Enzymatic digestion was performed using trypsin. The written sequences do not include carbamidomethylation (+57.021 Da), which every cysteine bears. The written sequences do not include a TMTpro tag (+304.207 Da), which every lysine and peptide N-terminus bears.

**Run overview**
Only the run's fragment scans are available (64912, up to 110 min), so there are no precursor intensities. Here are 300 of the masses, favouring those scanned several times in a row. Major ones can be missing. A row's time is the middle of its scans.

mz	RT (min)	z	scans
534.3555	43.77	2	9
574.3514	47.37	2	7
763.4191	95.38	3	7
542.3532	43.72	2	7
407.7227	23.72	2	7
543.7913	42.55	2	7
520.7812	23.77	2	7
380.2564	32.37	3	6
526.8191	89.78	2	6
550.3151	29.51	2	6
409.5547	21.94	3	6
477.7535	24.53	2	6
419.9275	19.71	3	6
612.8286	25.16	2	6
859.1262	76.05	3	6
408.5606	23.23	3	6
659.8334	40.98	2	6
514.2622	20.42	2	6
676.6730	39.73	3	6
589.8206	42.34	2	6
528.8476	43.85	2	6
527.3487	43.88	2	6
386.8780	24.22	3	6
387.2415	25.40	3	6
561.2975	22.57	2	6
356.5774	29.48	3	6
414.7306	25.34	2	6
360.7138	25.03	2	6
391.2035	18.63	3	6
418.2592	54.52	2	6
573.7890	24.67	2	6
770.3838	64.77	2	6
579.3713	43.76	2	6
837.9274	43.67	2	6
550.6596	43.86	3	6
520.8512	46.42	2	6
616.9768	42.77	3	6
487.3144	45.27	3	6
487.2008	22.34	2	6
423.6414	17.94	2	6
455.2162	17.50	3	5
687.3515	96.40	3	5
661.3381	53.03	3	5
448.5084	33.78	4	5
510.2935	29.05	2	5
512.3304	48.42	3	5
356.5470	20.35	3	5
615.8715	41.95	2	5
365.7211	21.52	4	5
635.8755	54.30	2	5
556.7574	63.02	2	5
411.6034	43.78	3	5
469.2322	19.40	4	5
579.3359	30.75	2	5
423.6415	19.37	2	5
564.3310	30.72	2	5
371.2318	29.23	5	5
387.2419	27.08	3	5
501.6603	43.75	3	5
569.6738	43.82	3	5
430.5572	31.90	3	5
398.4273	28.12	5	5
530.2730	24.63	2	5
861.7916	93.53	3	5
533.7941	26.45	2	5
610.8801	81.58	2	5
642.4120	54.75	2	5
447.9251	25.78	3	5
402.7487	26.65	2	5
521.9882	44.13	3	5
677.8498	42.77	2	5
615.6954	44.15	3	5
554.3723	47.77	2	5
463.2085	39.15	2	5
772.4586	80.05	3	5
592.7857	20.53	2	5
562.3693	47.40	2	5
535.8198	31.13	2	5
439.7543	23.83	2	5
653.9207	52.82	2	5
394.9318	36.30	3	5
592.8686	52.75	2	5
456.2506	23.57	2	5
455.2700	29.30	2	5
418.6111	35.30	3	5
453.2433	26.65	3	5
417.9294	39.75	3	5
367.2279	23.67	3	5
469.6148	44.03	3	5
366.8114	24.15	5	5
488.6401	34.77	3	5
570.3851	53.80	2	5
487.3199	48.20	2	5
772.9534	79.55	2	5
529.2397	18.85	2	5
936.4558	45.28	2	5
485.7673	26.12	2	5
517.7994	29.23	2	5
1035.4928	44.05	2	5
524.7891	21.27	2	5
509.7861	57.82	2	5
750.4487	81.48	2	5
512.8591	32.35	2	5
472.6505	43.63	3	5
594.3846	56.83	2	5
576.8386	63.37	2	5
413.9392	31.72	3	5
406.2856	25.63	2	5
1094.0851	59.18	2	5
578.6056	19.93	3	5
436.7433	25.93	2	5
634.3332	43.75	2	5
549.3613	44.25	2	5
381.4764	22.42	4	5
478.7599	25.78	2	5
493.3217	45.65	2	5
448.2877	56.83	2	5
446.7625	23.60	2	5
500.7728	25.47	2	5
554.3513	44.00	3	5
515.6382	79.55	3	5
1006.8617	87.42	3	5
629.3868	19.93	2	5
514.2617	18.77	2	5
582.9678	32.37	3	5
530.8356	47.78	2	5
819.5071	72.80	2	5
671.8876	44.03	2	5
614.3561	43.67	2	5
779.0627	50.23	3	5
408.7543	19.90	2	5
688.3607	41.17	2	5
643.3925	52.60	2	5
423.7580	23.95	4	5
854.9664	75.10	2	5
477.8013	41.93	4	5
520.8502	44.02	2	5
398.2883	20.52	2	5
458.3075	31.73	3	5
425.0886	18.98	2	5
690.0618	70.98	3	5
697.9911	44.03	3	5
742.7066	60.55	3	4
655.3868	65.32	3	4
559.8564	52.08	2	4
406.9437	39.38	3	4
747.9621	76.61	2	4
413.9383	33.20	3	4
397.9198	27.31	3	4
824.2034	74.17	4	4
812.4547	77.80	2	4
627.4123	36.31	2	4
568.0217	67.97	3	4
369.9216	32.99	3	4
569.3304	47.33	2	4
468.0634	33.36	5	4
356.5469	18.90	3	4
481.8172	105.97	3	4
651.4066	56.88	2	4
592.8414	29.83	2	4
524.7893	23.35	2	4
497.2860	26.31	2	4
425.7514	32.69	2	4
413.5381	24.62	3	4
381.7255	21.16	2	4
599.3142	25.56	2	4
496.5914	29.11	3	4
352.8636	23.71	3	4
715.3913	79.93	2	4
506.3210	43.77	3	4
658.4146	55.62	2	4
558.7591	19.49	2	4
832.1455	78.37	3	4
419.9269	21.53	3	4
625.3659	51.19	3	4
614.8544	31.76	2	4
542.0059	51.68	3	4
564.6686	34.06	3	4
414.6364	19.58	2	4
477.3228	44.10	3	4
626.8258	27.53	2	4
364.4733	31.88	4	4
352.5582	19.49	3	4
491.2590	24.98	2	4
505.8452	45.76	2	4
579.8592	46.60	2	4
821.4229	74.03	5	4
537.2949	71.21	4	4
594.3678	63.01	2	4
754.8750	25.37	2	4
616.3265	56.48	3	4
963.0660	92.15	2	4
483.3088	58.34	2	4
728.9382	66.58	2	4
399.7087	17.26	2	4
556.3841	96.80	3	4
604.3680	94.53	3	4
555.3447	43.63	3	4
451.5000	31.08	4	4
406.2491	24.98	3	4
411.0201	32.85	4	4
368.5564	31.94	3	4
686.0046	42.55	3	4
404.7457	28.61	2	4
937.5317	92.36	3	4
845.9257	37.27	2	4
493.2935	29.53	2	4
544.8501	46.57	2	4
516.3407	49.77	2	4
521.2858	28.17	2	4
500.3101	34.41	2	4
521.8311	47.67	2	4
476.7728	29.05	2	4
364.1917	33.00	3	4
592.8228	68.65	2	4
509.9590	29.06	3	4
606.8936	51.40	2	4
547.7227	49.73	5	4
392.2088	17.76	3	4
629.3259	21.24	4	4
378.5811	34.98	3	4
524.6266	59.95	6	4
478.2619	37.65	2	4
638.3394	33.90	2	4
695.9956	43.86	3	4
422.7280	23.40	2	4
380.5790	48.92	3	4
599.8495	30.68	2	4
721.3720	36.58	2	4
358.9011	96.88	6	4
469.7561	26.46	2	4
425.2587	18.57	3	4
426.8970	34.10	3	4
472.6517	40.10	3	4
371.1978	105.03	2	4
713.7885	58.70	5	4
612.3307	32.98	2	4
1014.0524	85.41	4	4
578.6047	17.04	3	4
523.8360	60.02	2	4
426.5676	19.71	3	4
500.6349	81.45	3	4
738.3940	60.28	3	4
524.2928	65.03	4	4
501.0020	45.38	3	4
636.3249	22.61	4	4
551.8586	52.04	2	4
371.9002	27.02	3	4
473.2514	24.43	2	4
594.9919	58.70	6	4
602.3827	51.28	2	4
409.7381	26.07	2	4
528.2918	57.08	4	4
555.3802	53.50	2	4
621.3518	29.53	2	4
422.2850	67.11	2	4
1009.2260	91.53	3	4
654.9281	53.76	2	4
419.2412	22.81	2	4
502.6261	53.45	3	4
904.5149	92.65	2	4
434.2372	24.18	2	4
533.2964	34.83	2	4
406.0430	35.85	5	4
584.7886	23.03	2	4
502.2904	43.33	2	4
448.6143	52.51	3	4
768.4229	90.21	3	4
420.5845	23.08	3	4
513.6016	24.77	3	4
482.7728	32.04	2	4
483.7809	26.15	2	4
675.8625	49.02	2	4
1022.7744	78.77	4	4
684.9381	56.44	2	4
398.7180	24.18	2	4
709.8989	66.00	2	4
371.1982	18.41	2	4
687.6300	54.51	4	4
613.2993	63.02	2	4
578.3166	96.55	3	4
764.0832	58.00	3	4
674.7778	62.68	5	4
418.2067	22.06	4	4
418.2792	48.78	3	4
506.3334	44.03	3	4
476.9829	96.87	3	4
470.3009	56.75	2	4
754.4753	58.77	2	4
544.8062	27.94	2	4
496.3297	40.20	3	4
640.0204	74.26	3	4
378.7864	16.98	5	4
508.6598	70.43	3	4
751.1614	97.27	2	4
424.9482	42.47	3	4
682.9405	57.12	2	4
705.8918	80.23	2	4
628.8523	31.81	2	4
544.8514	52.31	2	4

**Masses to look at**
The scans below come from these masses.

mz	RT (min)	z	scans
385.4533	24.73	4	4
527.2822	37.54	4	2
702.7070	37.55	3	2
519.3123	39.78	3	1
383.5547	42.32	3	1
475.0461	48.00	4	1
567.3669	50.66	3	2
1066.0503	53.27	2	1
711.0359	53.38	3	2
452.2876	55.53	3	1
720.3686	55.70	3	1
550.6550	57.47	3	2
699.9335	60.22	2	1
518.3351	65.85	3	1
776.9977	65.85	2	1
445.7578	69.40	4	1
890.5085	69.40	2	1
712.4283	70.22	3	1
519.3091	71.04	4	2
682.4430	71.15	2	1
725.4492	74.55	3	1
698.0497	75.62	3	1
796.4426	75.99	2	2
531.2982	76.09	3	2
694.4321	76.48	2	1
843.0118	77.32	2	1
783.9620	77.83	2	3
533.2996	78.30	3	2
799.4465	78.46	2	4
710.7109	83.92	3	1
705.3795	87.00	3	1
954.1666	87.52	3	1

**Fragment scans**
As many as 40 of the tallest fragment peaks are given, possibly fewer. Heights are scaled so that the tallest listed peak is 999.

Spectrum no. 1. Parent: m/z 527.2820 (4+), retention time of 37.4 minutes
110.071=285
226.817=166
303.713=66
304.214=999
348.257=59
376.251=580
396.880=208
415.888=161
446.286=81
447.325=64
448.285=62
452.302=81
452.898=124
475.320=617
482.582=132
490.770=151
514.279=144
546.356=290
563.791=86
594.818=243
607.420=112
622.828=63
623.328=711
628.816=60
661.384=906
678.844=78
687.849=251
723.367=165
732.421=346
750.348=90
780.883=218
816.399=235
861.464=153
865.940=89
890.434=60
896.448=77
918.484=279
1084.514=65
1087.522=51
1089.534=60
Shortlist:
* AVADAEGHAEEDKR [99%]
Identified fragments: 110.07 immonium H | 304.21 y2 2+ | 348.26 a1 | 376.25 b1 | 396.88 y7 3+ | 415.89 y8 3+ | 447.33 a2 | 475.32 b2 | 482.58 y10 3+ | 490.77 y5 2+ | 546.36 b3 | 563.79 b9 2+ | 594.82 y7 2+ | 607.42 y2 | 623.33 y8 2+ | 661.38 b4 | 678.84 y9-H2O 2+ | 687.85 y9 2+ | 723.37 y10 2+ | 732.42 b5 | 750.35 b12 2+ | 780.88 y11 2+ | 816.40 y12 2+ | 861.46 b6 | 865.94 y13 2+ | 918.48 b7

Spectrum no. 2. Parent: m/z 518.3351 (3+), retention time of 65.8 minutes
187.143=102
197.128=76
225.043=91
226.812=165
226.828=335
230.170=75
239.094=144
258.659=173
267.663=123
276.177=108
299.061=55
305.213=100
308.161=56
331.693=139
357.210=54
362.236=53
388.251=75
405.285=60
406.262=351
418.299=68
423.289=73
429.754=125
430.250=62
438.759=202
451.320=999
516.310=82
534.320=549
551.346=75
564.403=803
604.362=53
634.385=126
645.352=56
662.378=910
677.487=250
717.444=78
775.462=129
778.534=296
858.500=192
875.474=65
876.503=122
Shortlist:
* TQQITLIK [99%]
Identified fragments: 305.21 whole tag | 406.26 b1 | 451.32 y1 | 516.31 b2-H2O | 534.32 b2 | 564.40 y2 | 634.39 a3 | 645.35 b3-NH3 | 662.38 b3 | 677.49 y3 | 775.46 b4 | 778.53 y4 | 858.50 b5-H2O | 876.50 b5

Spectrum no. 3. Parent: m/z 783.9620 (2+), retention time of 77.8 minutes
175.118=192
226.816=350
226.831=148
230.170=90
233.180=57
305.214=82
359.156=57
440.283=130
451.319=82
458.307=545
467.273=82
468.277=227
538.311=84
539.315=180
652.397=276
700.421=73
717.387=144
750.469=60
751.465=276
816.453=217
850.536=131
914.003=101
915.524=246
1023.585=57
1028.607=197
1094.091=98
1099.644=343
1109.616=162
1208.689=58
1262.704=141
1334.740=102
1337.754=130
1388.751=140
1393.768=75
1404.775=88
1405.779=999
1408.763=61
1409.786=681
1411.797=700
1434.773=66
Shortlist:
* YALVVGSDVLAR [99%]
Identified fragments: 175.12 y1 | 305.21 whole tag | 359.16 internal-VGSD | 440.28 a1 | 458.31 y4 | 468.28 b1 | 539.32 b2 | 652.40 b3 | 717.39 y7 | 751.47 b4 | 816.45 y8 | 850.54 b5 | 915.52 y9 | 1028.61 y10 | 1099.64 y11 | 1109.62 b8 | 1208.69 b9

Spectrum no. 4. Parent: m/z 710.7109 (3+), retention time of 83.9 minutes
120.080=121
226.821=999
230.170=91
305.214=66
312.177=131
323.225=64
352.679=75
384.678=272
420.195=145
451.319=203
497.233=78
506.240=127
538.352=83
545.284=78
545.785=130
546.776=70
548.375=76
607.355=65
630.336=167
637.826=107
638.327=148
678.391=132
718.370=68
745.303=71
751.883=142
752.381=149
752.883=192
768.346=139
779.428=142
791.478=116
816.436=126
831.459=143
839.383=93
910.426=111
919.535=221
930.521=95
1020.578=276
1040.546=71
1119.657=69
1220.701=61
Shortlist:
* SDM[+15.9949]GGAATVTGALAFAITR [99%]
Identified fragments: 120.08 immonium F | 305.21 whole tag | 607.36 y5 | 678.39 y6 | 768.35 b5 | 791.48 y7 | 839.38 b6 | 910.43 b7 | 919.54 y9 | 1020.58 y10 | 1119.66 y11 | 1220.70 y12
Further peaks fit a co-eluting peptide: LMTEFNYNSVMQVPR, charge 3, m/z 711.70; its peaks: 630.34 y5 | 779.43 b4 | 816.44 y7 | 1040.55 b6

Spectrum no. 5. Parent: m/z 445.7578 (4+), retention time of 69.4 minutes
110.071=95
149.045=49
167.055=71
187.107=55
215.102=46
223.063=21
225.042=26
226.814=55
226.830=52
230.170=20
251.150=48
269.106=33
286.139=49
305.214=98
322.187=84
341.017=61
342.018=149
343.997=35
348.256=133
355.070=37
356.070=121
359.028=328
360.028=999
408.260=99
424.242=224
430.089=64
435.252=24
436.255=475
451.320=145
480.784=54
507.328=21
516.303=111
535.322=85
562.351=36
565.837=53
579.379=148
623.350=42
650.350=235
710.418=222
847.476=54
Shortlist:
* MVDVALHMQK [99%]
Identified fragments: 110.07 immonium H | 187.11 internal-VD-CO | 215.10 internal-VD | 251.15 internal-LH | 269.11 internal-HM | 286.14 internal-DVA | 305.21 whole tag | 322.19 internal-ALH | 408.26 a1 | 424.24 y4 2+ | 436.26 b1 | 451.32 y1 | 480.78 y5 2+ | 507.33 a2 | 516.30 y6 2+ | 535.32 b2 | 562.35 y2-NH3 | 565.84 y7 2+ | 579.38 y2 | 623.35 y8 2+ | 650.35 b3 | 710.42 y3 | 847.48 y4

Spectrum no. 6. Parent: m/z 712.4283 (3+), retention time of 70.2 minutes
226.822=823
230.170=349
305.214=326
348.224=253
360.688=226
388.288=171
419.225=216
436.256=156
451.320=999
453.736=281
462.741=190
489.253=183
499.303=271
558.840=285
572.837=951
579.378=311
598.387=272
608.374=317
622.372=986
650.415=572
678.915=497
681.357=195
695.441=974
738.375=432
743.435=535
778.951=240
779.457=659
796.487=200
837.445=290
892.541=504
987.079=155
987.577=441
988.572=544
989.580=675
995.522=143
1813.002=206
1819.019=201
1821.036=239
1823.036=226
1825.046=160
Shortlist:
* MKEFVIEAQK [99%]
Identified fragments: 305.21 whole tag | 436.26 b1 | 451.32 y1 | 499.30 b3 2+ | 572.84 b4 2+ | 579.38 y2 | 622.37 b5 2+ | 650.42 y3 | 678.92 b6 2+ | 743.44 b7 2+ | 778.95 b8 2+ | 779.46 y4 | 892.54 y5
Further peaks fit a co-eluting peptide: AM[+15.9949]ASGVSACLATPFK, charge 3, m/z 712.39; its peaks: 598.39 y2 | 681.36 b4 | 695.44 y3 | 738.38 b5 | 796.49 y4 | 837.45 b6

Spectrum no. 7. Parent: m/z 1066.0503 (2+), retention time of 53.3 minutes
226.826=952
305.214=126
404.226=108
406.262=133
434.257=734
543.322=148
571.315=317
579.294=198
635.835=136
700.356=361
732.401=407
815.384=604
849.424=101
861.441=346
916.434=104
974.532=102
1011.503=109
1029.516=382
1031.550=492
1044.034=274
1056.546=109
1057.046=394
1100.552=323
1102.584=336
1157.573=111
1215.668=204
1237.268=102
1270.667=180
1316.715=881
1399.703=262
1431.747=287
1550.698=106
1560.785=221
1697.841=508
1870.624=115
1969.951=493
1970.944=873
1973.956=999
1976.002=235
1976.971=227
Shortlist:
* EHEDTLAGIEATGVTQR [99%]
Identified fragments: 305.21 whole tag | 404.23 y3 | 406.26 a1 | 434.26 b1 | 543.32 a2 | 571.32 b2 | 579.29 b8 2+ | 635.84 b9 2+ | 700.36 b3 | 732.40 y7 | 815.38 b4 | 849.42 y16 2+ | 861.44 y8 | 916.43 b5 | 974.53 y9 | 1011.50 b6-H2O | 1029.52 b6 | 1031.55 y10 | 1057.05 prec-H2O 2+ | 1100.55 b7 | 1102.58 y11 | 1157.57 b8 | 1215.67 y12 | 1270.67 b9 | 1316.72 y13 | 1399.70 b10 | 1431.75 y14 | 1560.79 y15 | 1697.84 y16

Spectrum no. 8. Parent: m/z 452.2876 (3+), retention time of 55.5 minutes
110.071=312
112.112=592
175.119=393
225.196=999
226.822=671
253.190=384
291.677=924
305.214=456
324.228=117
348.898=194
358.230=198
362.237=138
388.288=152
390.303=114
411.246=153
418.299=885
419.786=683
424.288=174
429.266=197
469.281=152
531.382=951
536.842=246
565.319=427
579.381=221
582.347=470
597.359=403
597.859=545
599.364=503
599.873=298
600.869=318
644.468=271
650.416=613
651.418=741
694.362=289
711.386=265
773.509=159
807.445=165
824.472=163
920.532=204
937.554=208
Shortlist:
* ILIEGPPRR [99%]
Identified fragments: 175.12 y1 | 291.68 y5 2+ | 305.21 whole tag | 390.30 a1 | 411.25 y3-NH3 | 418.30 b1 | 469.28 y8 2+ | 531.38 b2 | 565.32 y5-NH3 | 582.35 y5 | 644.47 b3 | 694.36 y6-NH3 | 711.39 y6 | 773.51 b4 | 807.45 y7-NH3 | 824.47 y7 | 920.53 y8-NH3 | 937.55 y8

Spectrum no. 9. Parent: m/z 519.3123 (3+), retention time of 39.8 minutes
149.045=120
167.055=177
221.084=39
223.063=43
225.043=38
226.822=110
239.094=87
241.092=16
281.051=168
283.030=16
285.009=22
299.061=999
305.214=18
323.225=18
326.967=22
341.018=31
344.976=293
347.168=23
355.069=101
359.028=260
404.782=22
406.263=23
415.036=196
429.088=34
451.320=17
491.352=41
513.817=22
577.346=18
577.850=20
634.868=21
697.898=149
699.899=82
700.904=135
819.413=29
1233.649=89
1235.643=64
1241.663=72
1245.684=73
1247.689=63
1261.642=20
Shortlist:
* KAMSQNLR [90%]
Identified fragments: 305.21 whole tag | 404.78 b2 2+ | 513.82 b4 2+ | 577.85 b5 2+ | 634.87 b6 2+ | 819.41 y7

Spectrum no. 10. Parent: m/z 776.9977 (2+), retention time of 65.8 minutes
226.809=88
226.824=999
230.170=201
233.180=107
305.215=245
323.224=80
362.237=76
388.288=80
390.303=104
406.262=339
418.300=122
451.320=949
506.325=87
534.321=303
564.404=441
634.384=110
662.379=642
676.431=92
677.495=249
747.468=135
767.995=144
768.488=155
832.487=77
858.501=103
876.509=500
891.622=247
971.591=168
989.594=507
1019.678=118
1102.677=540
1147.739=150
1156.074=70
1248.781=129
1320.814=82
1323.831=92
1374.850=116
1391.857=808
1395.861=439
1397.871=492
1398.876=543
The same neutral mass as scan 2, in a different charge state and at about the same time. The peaks in common include that scan's b1, b2, b3, b5, y1, y2 and y3.
Shortlist:
* TQQITLIK [99%]
Identified fragments: 305.22 whole tag | 406.26 b1 | 451.32 y1 | 506.33 a2 | 534.32 b2 | 564.40 y2 | 634.38 a3 | 662.38 b3 | 677.50 y3 | 768.00 prec-H2O 2+ | 768.49 prec-NH3 2+ | 858.50 b5-H2O | 876.51 b5 | 891.62 y5 | 971.59 b6-H2O | 989.59 b6 | 1019.68 y6 | 1102.68 b7 | 1147.74 y7

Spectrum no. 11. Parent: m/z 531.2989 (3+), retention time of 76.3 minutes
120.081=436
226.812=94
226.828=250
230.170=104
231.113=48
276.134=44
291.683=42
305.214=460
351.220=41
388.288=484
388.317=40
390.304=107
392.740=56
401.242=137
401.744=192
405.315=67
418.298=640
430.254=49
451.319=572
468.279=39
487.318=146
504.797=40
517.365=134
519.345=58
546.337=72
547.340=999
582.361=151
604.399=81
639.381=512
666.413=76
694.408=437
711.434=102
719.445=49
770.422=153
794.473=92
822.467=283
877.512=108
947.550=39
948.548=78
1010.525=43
Shortlist:
* LEFQMGMK [99%]
Identified fragments: 120.08 immonium F | 276.13 internal-FQ | 291.68 y2 2+ | 305.21 whole tag | 390.30 a1 | 418.30 b1 | 451.32 y1 | 519.35 a2 | 547.34 b2 | 582.36 y2 | 639.38 y3 | 666.41 a3 | 694.41 b3 | 770.42 y4 | 794.47 a4 | 822.47 b4 | 1010.53 b6

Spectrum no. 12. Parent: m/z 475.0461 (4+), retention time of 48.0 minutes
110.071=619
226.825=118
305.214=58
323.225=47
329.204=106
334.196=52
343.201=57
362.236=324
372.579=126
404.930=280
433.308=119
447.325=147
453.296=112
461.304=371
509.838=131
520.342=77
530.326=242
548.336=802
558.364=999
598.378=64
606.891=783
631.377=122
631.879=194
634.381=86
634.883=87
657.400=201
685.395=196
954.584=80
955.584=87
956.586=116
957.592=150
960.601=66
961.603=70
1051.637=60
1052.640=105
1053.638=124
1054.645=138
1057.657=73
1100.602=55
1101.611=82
Shortlist:
* GVSHPPINALKR [99%]
Identified fragments: 110.07 immonium H | 305.21 whole tag | 334.20 b4-H2O 2+ | 343.20 b4 2+ | 362.24 b1 | 372.58 y7 3+ | 404.93 y8 3+ | 433.31 a2 | 453.30 y5 2+ | 461.30 b2 | 509.84 y6 2+ | 520.34 a3 | 530.33 b3-H2O | 548.34 b3 | 558.36 y7 2+ | 598.38 y8-NH3 2+ | 606.89 y8 2+ | 657.40 a4 | 685.40 b4

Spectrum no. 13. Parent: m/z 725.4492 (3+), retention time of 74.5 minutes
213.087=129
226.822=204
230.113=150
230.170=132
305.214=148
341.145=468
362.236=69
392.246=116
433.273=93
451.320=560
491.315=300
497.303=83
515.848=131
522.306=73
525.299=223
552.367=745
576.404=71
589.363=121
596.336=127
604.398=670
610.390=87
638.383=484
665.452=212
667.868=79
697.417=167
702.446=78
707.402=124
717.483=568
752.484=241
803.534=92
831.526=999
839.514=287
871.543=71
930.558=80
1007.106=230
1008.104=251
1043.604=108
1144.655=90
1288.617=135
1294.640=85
Shortlist:
* QGVIEVVDFKK [90%]
Identified fragments: 305.21 whole tag | 433.27 b1 | 451.32 y1 | 515.85 y3 2+ | 589.36 b3 | 702.45 b4 | 871.54 y10 2+ | 930.56 b6 | 1144.66 b8
Further peaks fit a co-eluting peptide: SVILNPDQYSSLTK, charge 3, m/z 725.08; its peaks: 491.32 b2 | 552.37 y2 | 604.40 b3 | 665.45 y3 | 717.48 b4 | 752.48 y4 | 831.53 b5 | 839.51 y5 | 1043.60 b7

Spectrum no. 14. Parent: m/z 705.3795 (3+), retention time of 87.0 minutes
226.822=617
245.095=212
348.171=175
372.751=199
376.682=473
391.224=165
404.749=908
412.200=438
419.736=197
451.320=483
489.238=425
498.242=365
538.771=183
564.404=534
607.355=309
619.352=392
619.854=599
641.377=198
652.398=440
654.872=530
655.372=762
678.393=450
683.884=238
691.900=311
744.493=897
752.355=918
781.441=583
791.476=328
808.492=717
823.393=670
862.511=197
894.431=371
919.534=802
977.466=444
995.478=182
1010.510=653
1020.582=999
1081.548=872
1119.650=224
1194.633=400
Against scan 4, this peptide measures about 15.99 Da lighter. The peaks in common include that scan's y5, y6, y7, y9, y10 and y11. Shifted by that mass: scan 4's b5 to 752.36, b6 to 823.39, b7 to 894.43.
Shortlist:
* SDMGGAATVTGALAFAITR [99%]
Identified fragments: 607.36 y5 | 678.39 y6 | 752.36 b5 | 791.48 y7 | 823.39 b6 | 862.51 y8 | 894.43 b7 | 919.53 y9 | 977.47 b8-H2O | 995.48 b8 | 1020.58 y10 | 1119.65 y11
Further peaks fit a co-eluting peptide: FSLEGGDALIPM[+15.9949]LK, charge 3, m/z 705.74; its peaks: 451.32 y1 | 564.40 y2 | 652.40 b3 | 781.44 b4 | 808.49 y4 | 1010.51 b7 | 1081.55 b8 | 1194.63 b9

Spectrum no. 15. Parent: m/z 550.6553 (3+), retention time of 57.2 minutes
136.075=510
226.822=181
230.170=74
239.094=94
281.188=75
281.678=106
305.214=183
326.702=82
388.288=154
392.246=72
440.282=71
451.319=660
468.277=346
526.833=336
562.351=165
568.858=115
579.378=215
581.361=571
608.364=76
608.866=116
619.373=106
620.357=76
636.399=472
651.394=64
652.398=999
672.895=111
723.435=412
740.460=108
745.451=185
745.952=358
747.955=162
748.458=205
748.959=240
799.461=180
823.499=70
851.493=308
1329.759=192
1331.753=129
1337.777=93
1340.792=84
Shortlist:
* YLAAQYGQK [99%]
Identified fragments: 136.08 immonium Y | 281.68 y2-NH3 2+ | 305.21 whole tag | 440.28 a1 | 451.32 y1 | 468.28 b1 | 562.35 y2-NH3 | 579.38 y2 | 581.36 b2 | 619.37 y3-NH3 | 636.40 y3 | 652.40 b3 | 723.44 b4 | 799.46 y4 | 823.50 a5 | 851.49 b5

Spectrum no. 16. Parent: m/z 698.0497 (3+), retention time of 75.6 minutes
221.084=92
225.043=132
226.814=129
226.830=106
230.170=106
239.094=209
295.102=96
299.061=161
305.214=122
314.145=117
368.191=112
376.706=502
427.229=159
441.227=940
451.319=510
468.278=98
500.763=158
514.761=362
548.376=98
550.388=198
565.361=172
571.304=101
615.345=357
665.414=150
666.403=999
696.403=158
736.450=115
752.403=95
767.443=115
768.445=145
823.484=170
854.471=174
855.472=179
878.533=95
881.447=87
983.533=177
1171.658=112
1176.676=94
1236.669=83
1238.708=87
Shortlist:
* YFHEFLQSADVK [99%]
Identified fragments: 305.21 whole tag | 376.71 b3 2+ | 441.23 b4 2+ | 451.32 y1 | 468.28 b1 | 514.76 b5 2+ | 550.39 y2 | 571.30 b6 2+ | 615.35 b2 | 665.41 y3 | 736.45 y4 | 752.40 b3 | 823.48 y5 | 881.45 b4

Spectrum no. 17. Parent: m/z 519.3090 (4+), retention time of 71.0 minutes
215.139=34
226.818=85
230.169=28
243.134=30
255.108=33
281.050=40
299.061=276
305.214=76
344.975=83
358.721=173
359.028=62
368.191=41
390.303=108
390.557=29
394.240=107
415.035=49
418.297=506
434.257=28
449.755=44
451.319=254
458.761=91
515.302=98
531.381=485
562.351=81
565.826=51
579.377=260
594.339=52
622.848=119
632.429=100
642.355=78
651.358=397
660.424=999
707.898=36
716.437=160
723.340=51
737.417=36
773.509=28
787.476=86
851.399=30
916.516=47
Shortlist:
* LLEIGGGTLEAHQK [95%]
Identified fragments: 215.14 internal-TL | 243.13 internal-LE | 305.21 whole tag | 358.72 y3 2+ | 390.30 a1 | 394.24 y4 2+ | 418.30 b1 | 449.76 y5-H2O 2+ | 451.32 y1 | 458.76 y5 2+ | 515.30 y6 2+ | 531.38 b2 | 562.35 y2-NH3 | 565.83 y7 2+ | 579.38 y2 | 594.34 y8 2+ | 622.85 y9 2+ | 632.43 a3 | 642.36 y10-H2O 2+ | 651.36 y10 2+ | 660.42 b3 | 707.90 y11 2+ | 716.44 y3 | 773.51 b4 | 787.48 y4 | 916.52 y5

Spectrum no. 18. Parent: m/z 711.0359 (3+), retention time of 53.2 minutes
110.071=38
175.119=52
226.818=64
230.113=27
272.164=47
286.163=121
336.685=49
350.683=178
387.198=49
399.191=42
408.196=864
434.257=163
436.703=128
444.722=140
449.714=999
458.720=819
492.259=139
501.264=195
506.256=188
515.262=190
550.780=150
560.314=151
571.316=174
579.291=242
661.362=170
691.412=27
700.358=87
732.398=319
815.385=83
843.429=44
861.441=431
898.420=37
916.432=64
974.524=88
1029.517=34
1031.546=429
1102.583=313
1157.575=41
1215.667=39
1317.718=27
The same neutral mass as scan 7, at another charge and at about the same time. The peaks in common include that scan's b8, b8 2+, y7, y8, y9, y10, y11 and y12.
Shortlist:
* EHEDTLAGIEATGVTQR [99%]
Identified fragments: 110.07 immonium H | 175.12 y1 | 230.11 internal-TQ | 286.16 b2 2+ | 350.68 b3 2+ | 387.20 y3-NH3 | 399.19 b4-H2O 2+ | 408.20 b4 2+ | 434.26 b1 | 449.71 b5-H2O 2+ | 458.72 b5 2+ | 506.26 b6-H2O 2+ | 515.26 b6 2+ | 550.78 b7 2+ | 560.31 y5 | 571.32 b2 | 579.29 b8 2+ | 661.36 y6 | 700.36 b3 | 732.40 y7 | 815.39 b4 | 843.43 y8-H2O | 861.44 y8 | 898.42 b5-H2O | 916.43 b5 | 974.52 y9 | 1029.52 b6 | 1031.55 y10 | 1102.58 y11 | 1157.58 b8 | 1215.67 y12

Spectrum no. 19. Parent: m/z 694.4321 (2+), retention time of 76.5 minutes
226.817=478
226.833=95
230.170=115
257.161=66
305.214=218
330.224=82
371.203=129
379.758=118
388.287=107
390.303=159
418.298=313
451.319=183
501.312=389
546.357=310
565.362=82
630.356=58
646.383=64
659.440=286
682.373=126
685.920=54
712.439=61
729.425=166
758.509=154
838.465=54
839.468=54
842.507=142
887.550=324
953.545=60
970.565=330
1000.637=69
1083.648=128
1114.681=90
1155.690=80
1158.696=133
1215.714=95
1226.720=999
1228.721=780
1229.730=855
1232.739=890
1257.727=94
Shortlist:
* LQIVELNVR [99%]
Identified fragments: 257.16 y2-NH3 | 305.21 whole tag | 371.20 y3-NH3 | 390.30 a1 | 418.30 b1 | 501.31 y4 | 546.36 b2 | 630.36 y5 | 659.44 b3 | 685.92 prec-NH3 2+ | 729.43 y6 | 758.51 b4 | 842.51 y7 | 887.55 b5 | 953.55 y8-NH3 | 970.57 y8 | 1000.64 b6 | 1114.68 b7

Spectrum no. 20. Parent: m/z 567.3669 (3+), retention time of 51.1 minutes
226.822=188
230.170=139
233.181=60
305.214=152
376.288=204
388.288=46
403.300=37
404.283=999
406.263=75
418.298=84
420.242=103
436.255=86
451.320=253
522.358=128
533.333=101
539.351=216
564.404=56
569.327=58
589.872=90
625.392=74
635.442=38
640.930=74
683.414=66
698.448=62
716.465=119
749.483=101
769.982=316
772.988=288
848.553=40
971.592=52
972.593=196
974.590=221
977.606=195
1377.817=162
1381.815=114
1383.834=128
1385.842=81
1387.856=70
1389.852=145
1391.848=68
Shortlist:
* DKVNLAK [75%]
* DKVNIAK [20%]
The sequence fits with Ile and with Leu.
Identified fragments under the best match: 305.21 whole tag | 420.24 b1 | 451.32 y1 | 522.36 y2 | 533.33 b4 2+ | 589.87 b5 2+ | 625.39 b6 2+ | 635.44 y3 | 640.93 y6 2+ | 749.48 y4 | 848.55 y5

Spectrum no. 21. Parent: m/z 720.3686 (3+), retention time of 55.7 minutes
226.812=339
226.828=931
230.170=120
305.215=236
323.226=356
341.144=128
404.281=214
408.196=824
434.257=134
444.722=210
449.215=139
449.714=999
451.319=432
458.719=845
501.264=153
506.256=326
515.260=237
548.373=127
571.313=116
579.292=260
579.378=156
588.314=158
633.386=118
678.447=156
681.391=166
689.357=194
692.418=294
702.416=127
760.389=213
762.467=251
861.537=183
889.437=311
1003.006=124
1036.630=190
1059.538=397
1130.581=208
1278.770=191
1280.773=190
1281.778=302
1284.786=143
Against scan 7, this peptide measures about 28.00 Da heavier. Shared peaks include scan 7's b1, b2 and b8 2+. Shifted by that mass: scan 7's y7 to 760.39, y8 to 889.44, y10 to 1059.54, y11 to 1130.58.
Shortlist:
* EHEDTLAGIEATGVT[+27.9949]QR [70%]
* EHEDTLAGIEAT[+27.9949]GVTQR [10%]
Localization is not certain.
Identified fragments under the best match: 305.22 whole tag | 408.20 b4 2+ | 434.26 b1 | 449.71 b5-H2O 2+ | 458.72 b5 2+ | 506.26 b6-H2O 2+ | 515.26 b6 2+ | 571.31 b2 | 579.29 b8 2+ | 588.31 y5 | 689.36 y6 | 760.39 y7 | 889.44 y8 | 1059.54 y10 | 1130.58 y11

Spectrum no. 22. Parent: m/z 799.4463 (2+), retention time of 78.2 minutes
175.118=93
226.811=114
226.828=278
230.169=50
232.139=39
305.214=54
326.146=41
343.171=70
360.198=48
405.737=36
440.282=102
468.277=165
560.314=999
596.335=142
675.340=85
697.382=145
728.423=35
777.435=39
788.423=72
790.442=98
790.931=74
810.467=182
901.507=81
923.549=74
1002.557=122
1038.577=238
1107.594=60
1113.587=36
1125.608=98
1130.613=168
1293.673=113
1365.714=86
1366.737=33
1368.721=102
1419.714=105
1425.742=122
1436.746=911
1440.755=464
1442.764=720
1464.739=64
Shortlist:
* YQTLLDSIQGR [99%]
Identified fragments: 175.12 y1 | 232.14 y2 | 305.21 whole tag | 343.17 y3-NH3 | 360.20 y3 | 440.28 a1 | 468.28 b1 | 560.31 y5 | 596.34 b2 | 675.34 y6 | 697.38 b3 | 788.42 y7 | 790.44 prec-H2O 2+ | 790.93 prec-NH3 2+ | 810.47 b4 | 901.51 y8 | 923.55 b5 | 1002.56 y9 | 1038.58 b6 | 1107.59 b7-H2O | 1113.59 y10-NH3 | 1125.61 b7 | 1130.61 y10

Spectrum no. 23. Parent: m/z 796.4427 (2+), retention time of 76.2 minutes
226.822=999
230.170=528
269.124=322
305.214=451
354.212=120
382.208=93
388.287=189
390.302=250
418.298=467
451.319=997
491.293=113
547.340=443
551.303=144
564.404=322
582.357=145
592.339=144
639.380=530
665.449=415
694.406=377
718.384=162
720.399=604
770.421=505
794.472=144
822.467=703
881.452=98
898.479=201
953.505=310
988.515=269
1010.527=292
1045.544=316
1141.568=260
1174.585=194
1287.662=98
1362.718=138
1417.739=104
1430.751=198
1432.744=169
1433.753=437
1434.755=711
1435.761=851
The same neutral mass as scan 11, at another charge and at about the same time. Shared peaks include scan 11's b2, b3, b4, b6, y1, y2, y3 and y4.
Shortlist:
* LEFQMGMK [99%]
Identified fragments: 305.21 whole tag | 390.30 a1 | 418.30 b1 | 451.32 y1 | 547.34 b2 | 582.36 y2 | 639.38 y3 | 694.41 b3 | 770.42 y4 | 794.47 a4 | 822.47 b4 | 881.45 y5-NH3 | 898.48 y5 | 953.51 b5 | 1010.53 b6 | 1045.54 y6 | 1141.57 b7 | 1174.59 y7

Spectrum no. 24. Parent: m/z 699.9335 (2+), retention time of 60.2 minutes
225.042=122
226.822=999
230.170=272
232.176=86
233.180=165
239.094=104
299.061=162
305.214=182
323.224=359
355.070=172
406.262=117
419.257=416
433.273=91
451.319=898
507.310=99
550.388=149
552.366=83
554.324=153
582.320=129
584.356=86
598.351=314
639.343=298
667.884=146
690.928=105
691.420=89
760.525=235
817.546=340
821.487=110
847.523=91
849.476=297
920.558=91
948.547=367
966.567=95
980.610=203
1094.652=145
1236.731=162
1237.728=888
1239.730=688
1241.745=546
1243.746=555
Shortlist:
* NYGPLVK [99%]
Identified fragments: 305.21 whole tag | 419.26 b1 | 451.32 y1 | 550.39 y2 | 554.32 a2 | 582.32 b2 | 639.34 b3 | 690.93 prec-H2O 2+ | 691.42 prec-NH3 2+ | 760.53 y4 | 817.55 y5 | 821.49 a5 | 849.48 b5 | 920.56 a6 | 948.55 b6 | 980.61 y6

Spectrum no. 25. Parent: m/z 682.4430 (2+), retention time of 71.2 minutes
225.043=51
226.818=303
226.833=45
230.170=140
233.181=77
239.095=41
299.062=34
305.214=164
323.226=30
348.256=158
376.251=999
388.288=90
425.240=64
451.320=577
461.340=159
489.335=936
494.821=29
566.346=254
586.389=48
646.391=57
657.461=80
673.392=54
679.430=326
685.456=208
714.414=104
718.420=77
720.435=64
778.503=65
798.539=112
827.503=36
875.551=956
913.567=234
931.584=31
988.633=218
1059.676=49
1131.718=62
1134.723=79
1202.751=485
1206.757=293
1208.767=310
Shortlist:
* ALPVLDK [99%]
Identified fragments: 305.21 whole tag | 348.26 a1 | 376.25 b1 | 425.24 internal-PVLD | 451.32 y1 | 461.34 a2 | 489.34 b2 | 494.82 y6 2+ | 566.35 y2 | 586.39 b3 | 657.46 a4 | 679.43 y3 | 685.46 b4 | 778.50 y4 | 798.54 b5 | 875.55 y5 | 913.57 b6 | 988.63 y6

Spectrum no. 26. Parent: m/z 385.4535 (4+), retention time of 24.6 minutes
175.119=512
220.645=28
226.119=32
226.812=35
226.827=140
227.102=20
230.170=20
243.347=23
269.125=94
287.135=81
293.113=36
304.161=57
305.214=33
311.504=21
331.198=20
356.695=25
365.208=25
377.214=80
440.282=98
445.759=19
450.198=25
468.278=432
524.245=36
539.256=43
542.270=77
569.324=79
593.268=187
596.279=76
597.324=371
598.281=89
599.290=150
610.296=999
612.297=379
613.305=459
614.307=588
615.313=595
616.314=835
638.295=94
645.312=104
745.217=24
Shortlist: no confident match

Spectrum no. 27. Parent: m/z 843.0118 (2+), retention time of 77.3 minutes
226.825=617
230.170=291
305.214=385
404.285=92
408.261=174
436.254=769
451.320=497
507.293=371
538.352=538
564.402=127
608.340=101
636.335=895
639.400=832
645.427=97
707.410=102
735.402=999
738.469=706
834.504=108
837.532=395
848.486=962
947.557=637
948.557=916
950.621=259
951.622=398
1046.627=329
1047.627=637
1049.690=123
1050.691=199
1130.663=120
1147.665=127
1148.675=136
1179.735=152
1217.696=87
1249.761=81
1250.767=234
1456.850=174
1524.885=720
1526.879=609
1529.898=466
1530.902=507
Shortlist:
* MAEVLVVTSK [99%]
Identified fragments: 305.21 whole tag | 408.26 a1 | 436.25 b1 | 451.32 y1 | 507.29 b2 | 538.35 y2 | 608.34 a3 | 636.34 b3 | 639.40 y3 | 707.41 a4 | 735.40 b4 | 738.47 y4 | 834.50 prec-NH3 2+ | 837.53 y5 | 848.49 b5 | 947.56 b6 | 950.62 y6 | 1046.63 b7 | 1049.69 y7 | 1147.67 b8 | 1148.68 b8 13C | 1249.76 y9

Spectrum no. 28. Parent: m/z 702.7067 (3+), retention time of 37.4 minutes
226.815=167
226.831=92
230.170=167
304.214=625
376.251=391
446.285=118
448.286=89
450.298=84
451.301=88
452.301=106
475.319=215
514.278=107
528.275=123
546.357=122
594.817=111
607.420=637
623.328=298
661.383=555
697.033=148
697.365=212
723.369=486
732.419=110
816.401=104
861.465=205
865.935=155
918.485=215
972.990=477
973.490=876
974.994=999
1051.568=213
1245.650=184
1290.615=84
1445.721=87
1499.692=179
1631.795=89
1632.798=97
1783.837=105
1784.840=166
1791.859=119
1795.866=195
The same neutral mass as scan 1, at another charge and at about the same time. The peaks in common include that scan's b7, y2, y2 2+, y7 2+, y8 2+, y10 2+, y12 2+ and y13 2+.
Shortlist:
* AVADAEGHAEEDKR [99%]
Identified fragments: 304.21 y2 2+ | 376.25 b1 | 475.32 b2 | 528.28 b8 2+ | 546.36 b3 | 594.82 y7 2+ | 607.42 y2 | 623.33 y8 2+ | 661.38 b4 | 697.03 prec-NH3 3+ | 697.37 prec-NH3 3+ 13C | 723.37 y10 2+ | 732.42 b5 | 816.40 y12 2+ | 861.47 b6 | 865.94 y13 2+ | 918.49 b7 | 1051.57 y6 | 1245.65 y8 | 1445.72 y10 | 1499.69 b12 | 1631.80 y12 | 1632.80 y12 13C

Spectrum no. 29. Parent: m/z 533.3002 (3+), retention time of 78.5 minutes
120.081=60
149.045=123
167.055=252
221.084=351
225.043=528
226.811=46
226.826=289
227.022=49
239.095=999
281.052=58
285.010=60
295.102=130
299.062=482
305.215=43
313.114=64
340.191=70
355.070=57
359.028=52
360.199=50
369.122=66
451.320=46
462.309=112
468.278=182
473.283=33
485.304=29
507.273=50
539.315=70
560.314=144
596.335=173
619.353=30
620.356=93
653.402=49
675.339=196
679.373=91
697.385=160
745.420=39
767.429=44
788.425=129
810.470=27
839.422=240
Same neutral mass as scan 22, in a different charge state and at about the same time. The peaks in common include scan 22's b1, b2, b3, b4, y3, y5, y6 and y7.
Shortlist:
* YQTLLDSIQGR [99%]
Identified fragments: 305.22 whole tag | 360.20 y3 | 468.28 b1 | 473.28 y4 | 560.31 y5 | 596.34 b2 | 675.34 y6 | 679.37 b3-H2O | 697.39 b3 | 788.43 y7 | 810.47 b4

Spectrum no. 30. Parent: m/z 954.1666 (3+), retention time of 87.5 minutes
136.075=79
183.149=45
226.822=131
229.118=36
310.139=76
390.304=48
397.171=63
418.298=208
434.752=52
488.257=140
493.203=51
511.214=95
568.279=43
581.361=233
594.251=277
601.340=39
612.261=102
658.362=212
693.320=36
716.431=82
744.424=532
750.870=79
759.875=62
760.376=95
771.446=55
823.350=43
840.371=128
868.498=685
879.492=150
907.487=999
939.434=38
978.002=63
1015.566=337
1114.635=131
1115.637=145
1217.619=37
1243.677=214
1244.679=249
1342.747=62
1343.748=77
Shortlist:
* LYYYPPDSNTVEVFPIGIGQAGR [99%]
Identified fragments: 136.08 immonium Y | 229.12 internal-VE | 310.14 internal-PPD | 390.30 a1 | 397.17 internal-PPDS | 418.30 b1 | 434.75 y9 2+ | 488.26 y5 | 511.21 internal-PPDSN | 581.36 b2 | 601.34 y6 | 612.26 internal-PPDSNT | 658.36 y7 | 716.43 a3 | 744.42 b3 | 771.45 y8 | 868.50 y9 | 879.49 a4 | 907.49 b4 | 1015.57 y10 | 1114.64 y11 | 1115.64 y11 13C | 1243.68 y12 | 1244.68 y12 13C | 1342.75 y13 | 1343.75 y13 13C

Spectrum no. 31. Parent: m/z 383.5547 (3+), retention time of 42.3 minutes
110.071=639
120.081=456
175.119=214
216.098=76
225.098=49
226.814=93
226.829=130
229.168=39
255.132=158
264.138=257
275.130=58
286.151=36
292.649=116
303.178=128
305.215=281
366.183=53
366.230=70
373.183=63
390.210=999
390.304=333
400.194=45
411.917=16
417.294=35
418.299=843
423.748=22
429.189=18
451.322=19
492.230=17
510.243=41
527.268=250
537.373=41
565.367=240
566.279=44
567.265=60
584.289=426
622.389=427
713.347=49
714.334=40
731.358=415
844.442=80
Shortlist:
* LFGHSQR [99%]
Identified fragments: 110.07 immonium H | 120.08 immonium F | 175.12 y1 | 216.10 internal-SQ | 225.10 internal-HS | 255.13 y4-H2O 2+ | 264.14 y4 2+ | 286.15 y2-NH3 | 292.65 y5 2+ | 303.18 y2 | 305.22 whole tag | 366.18 y6 2+ | 373.18 y3-NH3 | 390.21 y3 | 390.30 a1 | 418.30 b1 | 423.75 b5 2+ | 429.19 internal-FGHS | 510.24 y4-NH3 | 527.27 y4 | 537.37 a2 | 565.37 b2 | 566.28 y5-H2O | 567.27 y5-NH3 | 584.29 y5 | 622.39 b3 | 713.35 y6-H2O | 714.33 y6-NH3 | 731.36 y6

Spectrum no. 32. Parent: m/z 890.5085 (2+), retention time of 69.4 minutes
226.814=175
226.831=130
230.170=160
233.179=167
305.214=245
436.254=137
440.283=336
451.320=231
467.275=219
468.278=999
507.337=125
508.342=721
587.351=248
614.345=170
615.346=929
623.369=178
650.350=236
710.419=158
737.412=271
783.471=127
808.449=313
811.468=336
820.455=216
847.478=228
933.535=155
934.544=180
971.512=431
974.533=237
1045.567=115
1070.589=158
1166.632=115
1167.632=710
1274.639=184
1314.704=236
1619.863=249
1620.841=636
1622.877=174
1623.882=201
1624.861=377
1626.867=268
Same neutral mass as scan 5, at another charge and at about the same time. The peaks in common include scan 5's b1, b3, y1, y3 and y4.
Shortlist:
* MVDVALHMQK [99%]
Identified fragments: 305.21 whole tag | 436.25 b1 | 451.32 y1 | 614.35 y8-H2O 2+ | 650.35 b3 | 710.42 y3 | 820.46 b5 | 847.48 y4 | 933.54 b6 | 934.54 b6 13C | 1070.59 b7
Further peaks fit a co-eluting peptide: YFPVYANDGK, charge 2, m/z 891.49; its peaks: 508.34 y2 | 615.35 b2 | 623.37 y3 | 737.41 y4 | 808.45 y5 | 811.47 b4 | 971.51 y6 | 974.53 b5 | 1045.57 b6 | 1167.63 y8 | 1274.64 b8 | 1314.70 y9

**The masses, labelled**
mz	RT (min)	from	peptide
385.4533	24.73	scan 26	not assigned
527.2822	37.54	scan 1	AVADAEGHAEEDKR
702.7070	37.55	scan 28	AVADAEGHAEEDKR
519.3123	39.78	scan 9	KAMSQNLR
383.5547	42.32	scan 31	LFGHSQR
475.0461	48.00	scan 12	GVSHPPINALKR
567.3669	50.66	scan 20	DKVNLAK (I or L uncertain)
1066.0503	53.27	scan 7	EHEDTLAGIEATGVTQR
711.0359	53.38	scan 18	EHEDTLAGIEATGVTQR
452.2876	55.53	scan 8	ILIEGPPRR
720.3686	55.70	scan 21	EHEDTLAGIEATGVT[+27.9949]QR (site uncertain)
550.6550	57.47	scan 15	YLAAQYGQK
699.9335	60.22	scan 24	NYGPLVK
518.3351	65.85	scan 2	TQQITLIK
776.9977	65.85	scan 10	TQQITLIK
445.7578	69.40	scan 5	MVDVALHMQK
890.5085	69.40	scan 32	MVDVALHMQK
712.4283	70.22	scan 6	MKEFVIEAQK
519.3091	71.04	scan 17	LLEIGGGTLEAHQK
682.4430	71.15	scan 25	ALPVLDK
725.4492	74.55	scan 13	QGVIEVVDFKK
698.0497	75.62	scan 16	YFHEFLQSADVK
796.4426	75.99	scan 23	LEFQMGMK
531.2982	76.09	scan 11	LEFQMGMK
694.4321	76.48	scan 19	LQIVELNVR
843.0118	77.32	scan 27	MAEVLVVTSK
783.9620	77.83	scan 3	YALVVGSDVLAR
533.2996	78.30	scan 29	YQTLLDSIQGR
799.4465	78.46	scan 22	YQTLLDSIQGR
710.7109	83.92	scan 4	SDM[+15.9949]GGAATVTGALAFAITR
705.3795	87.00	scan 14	SDMGGAATVTGALAFAITR
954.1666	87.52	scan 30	LYYYPPDSNTVEVFPIGIGQAGR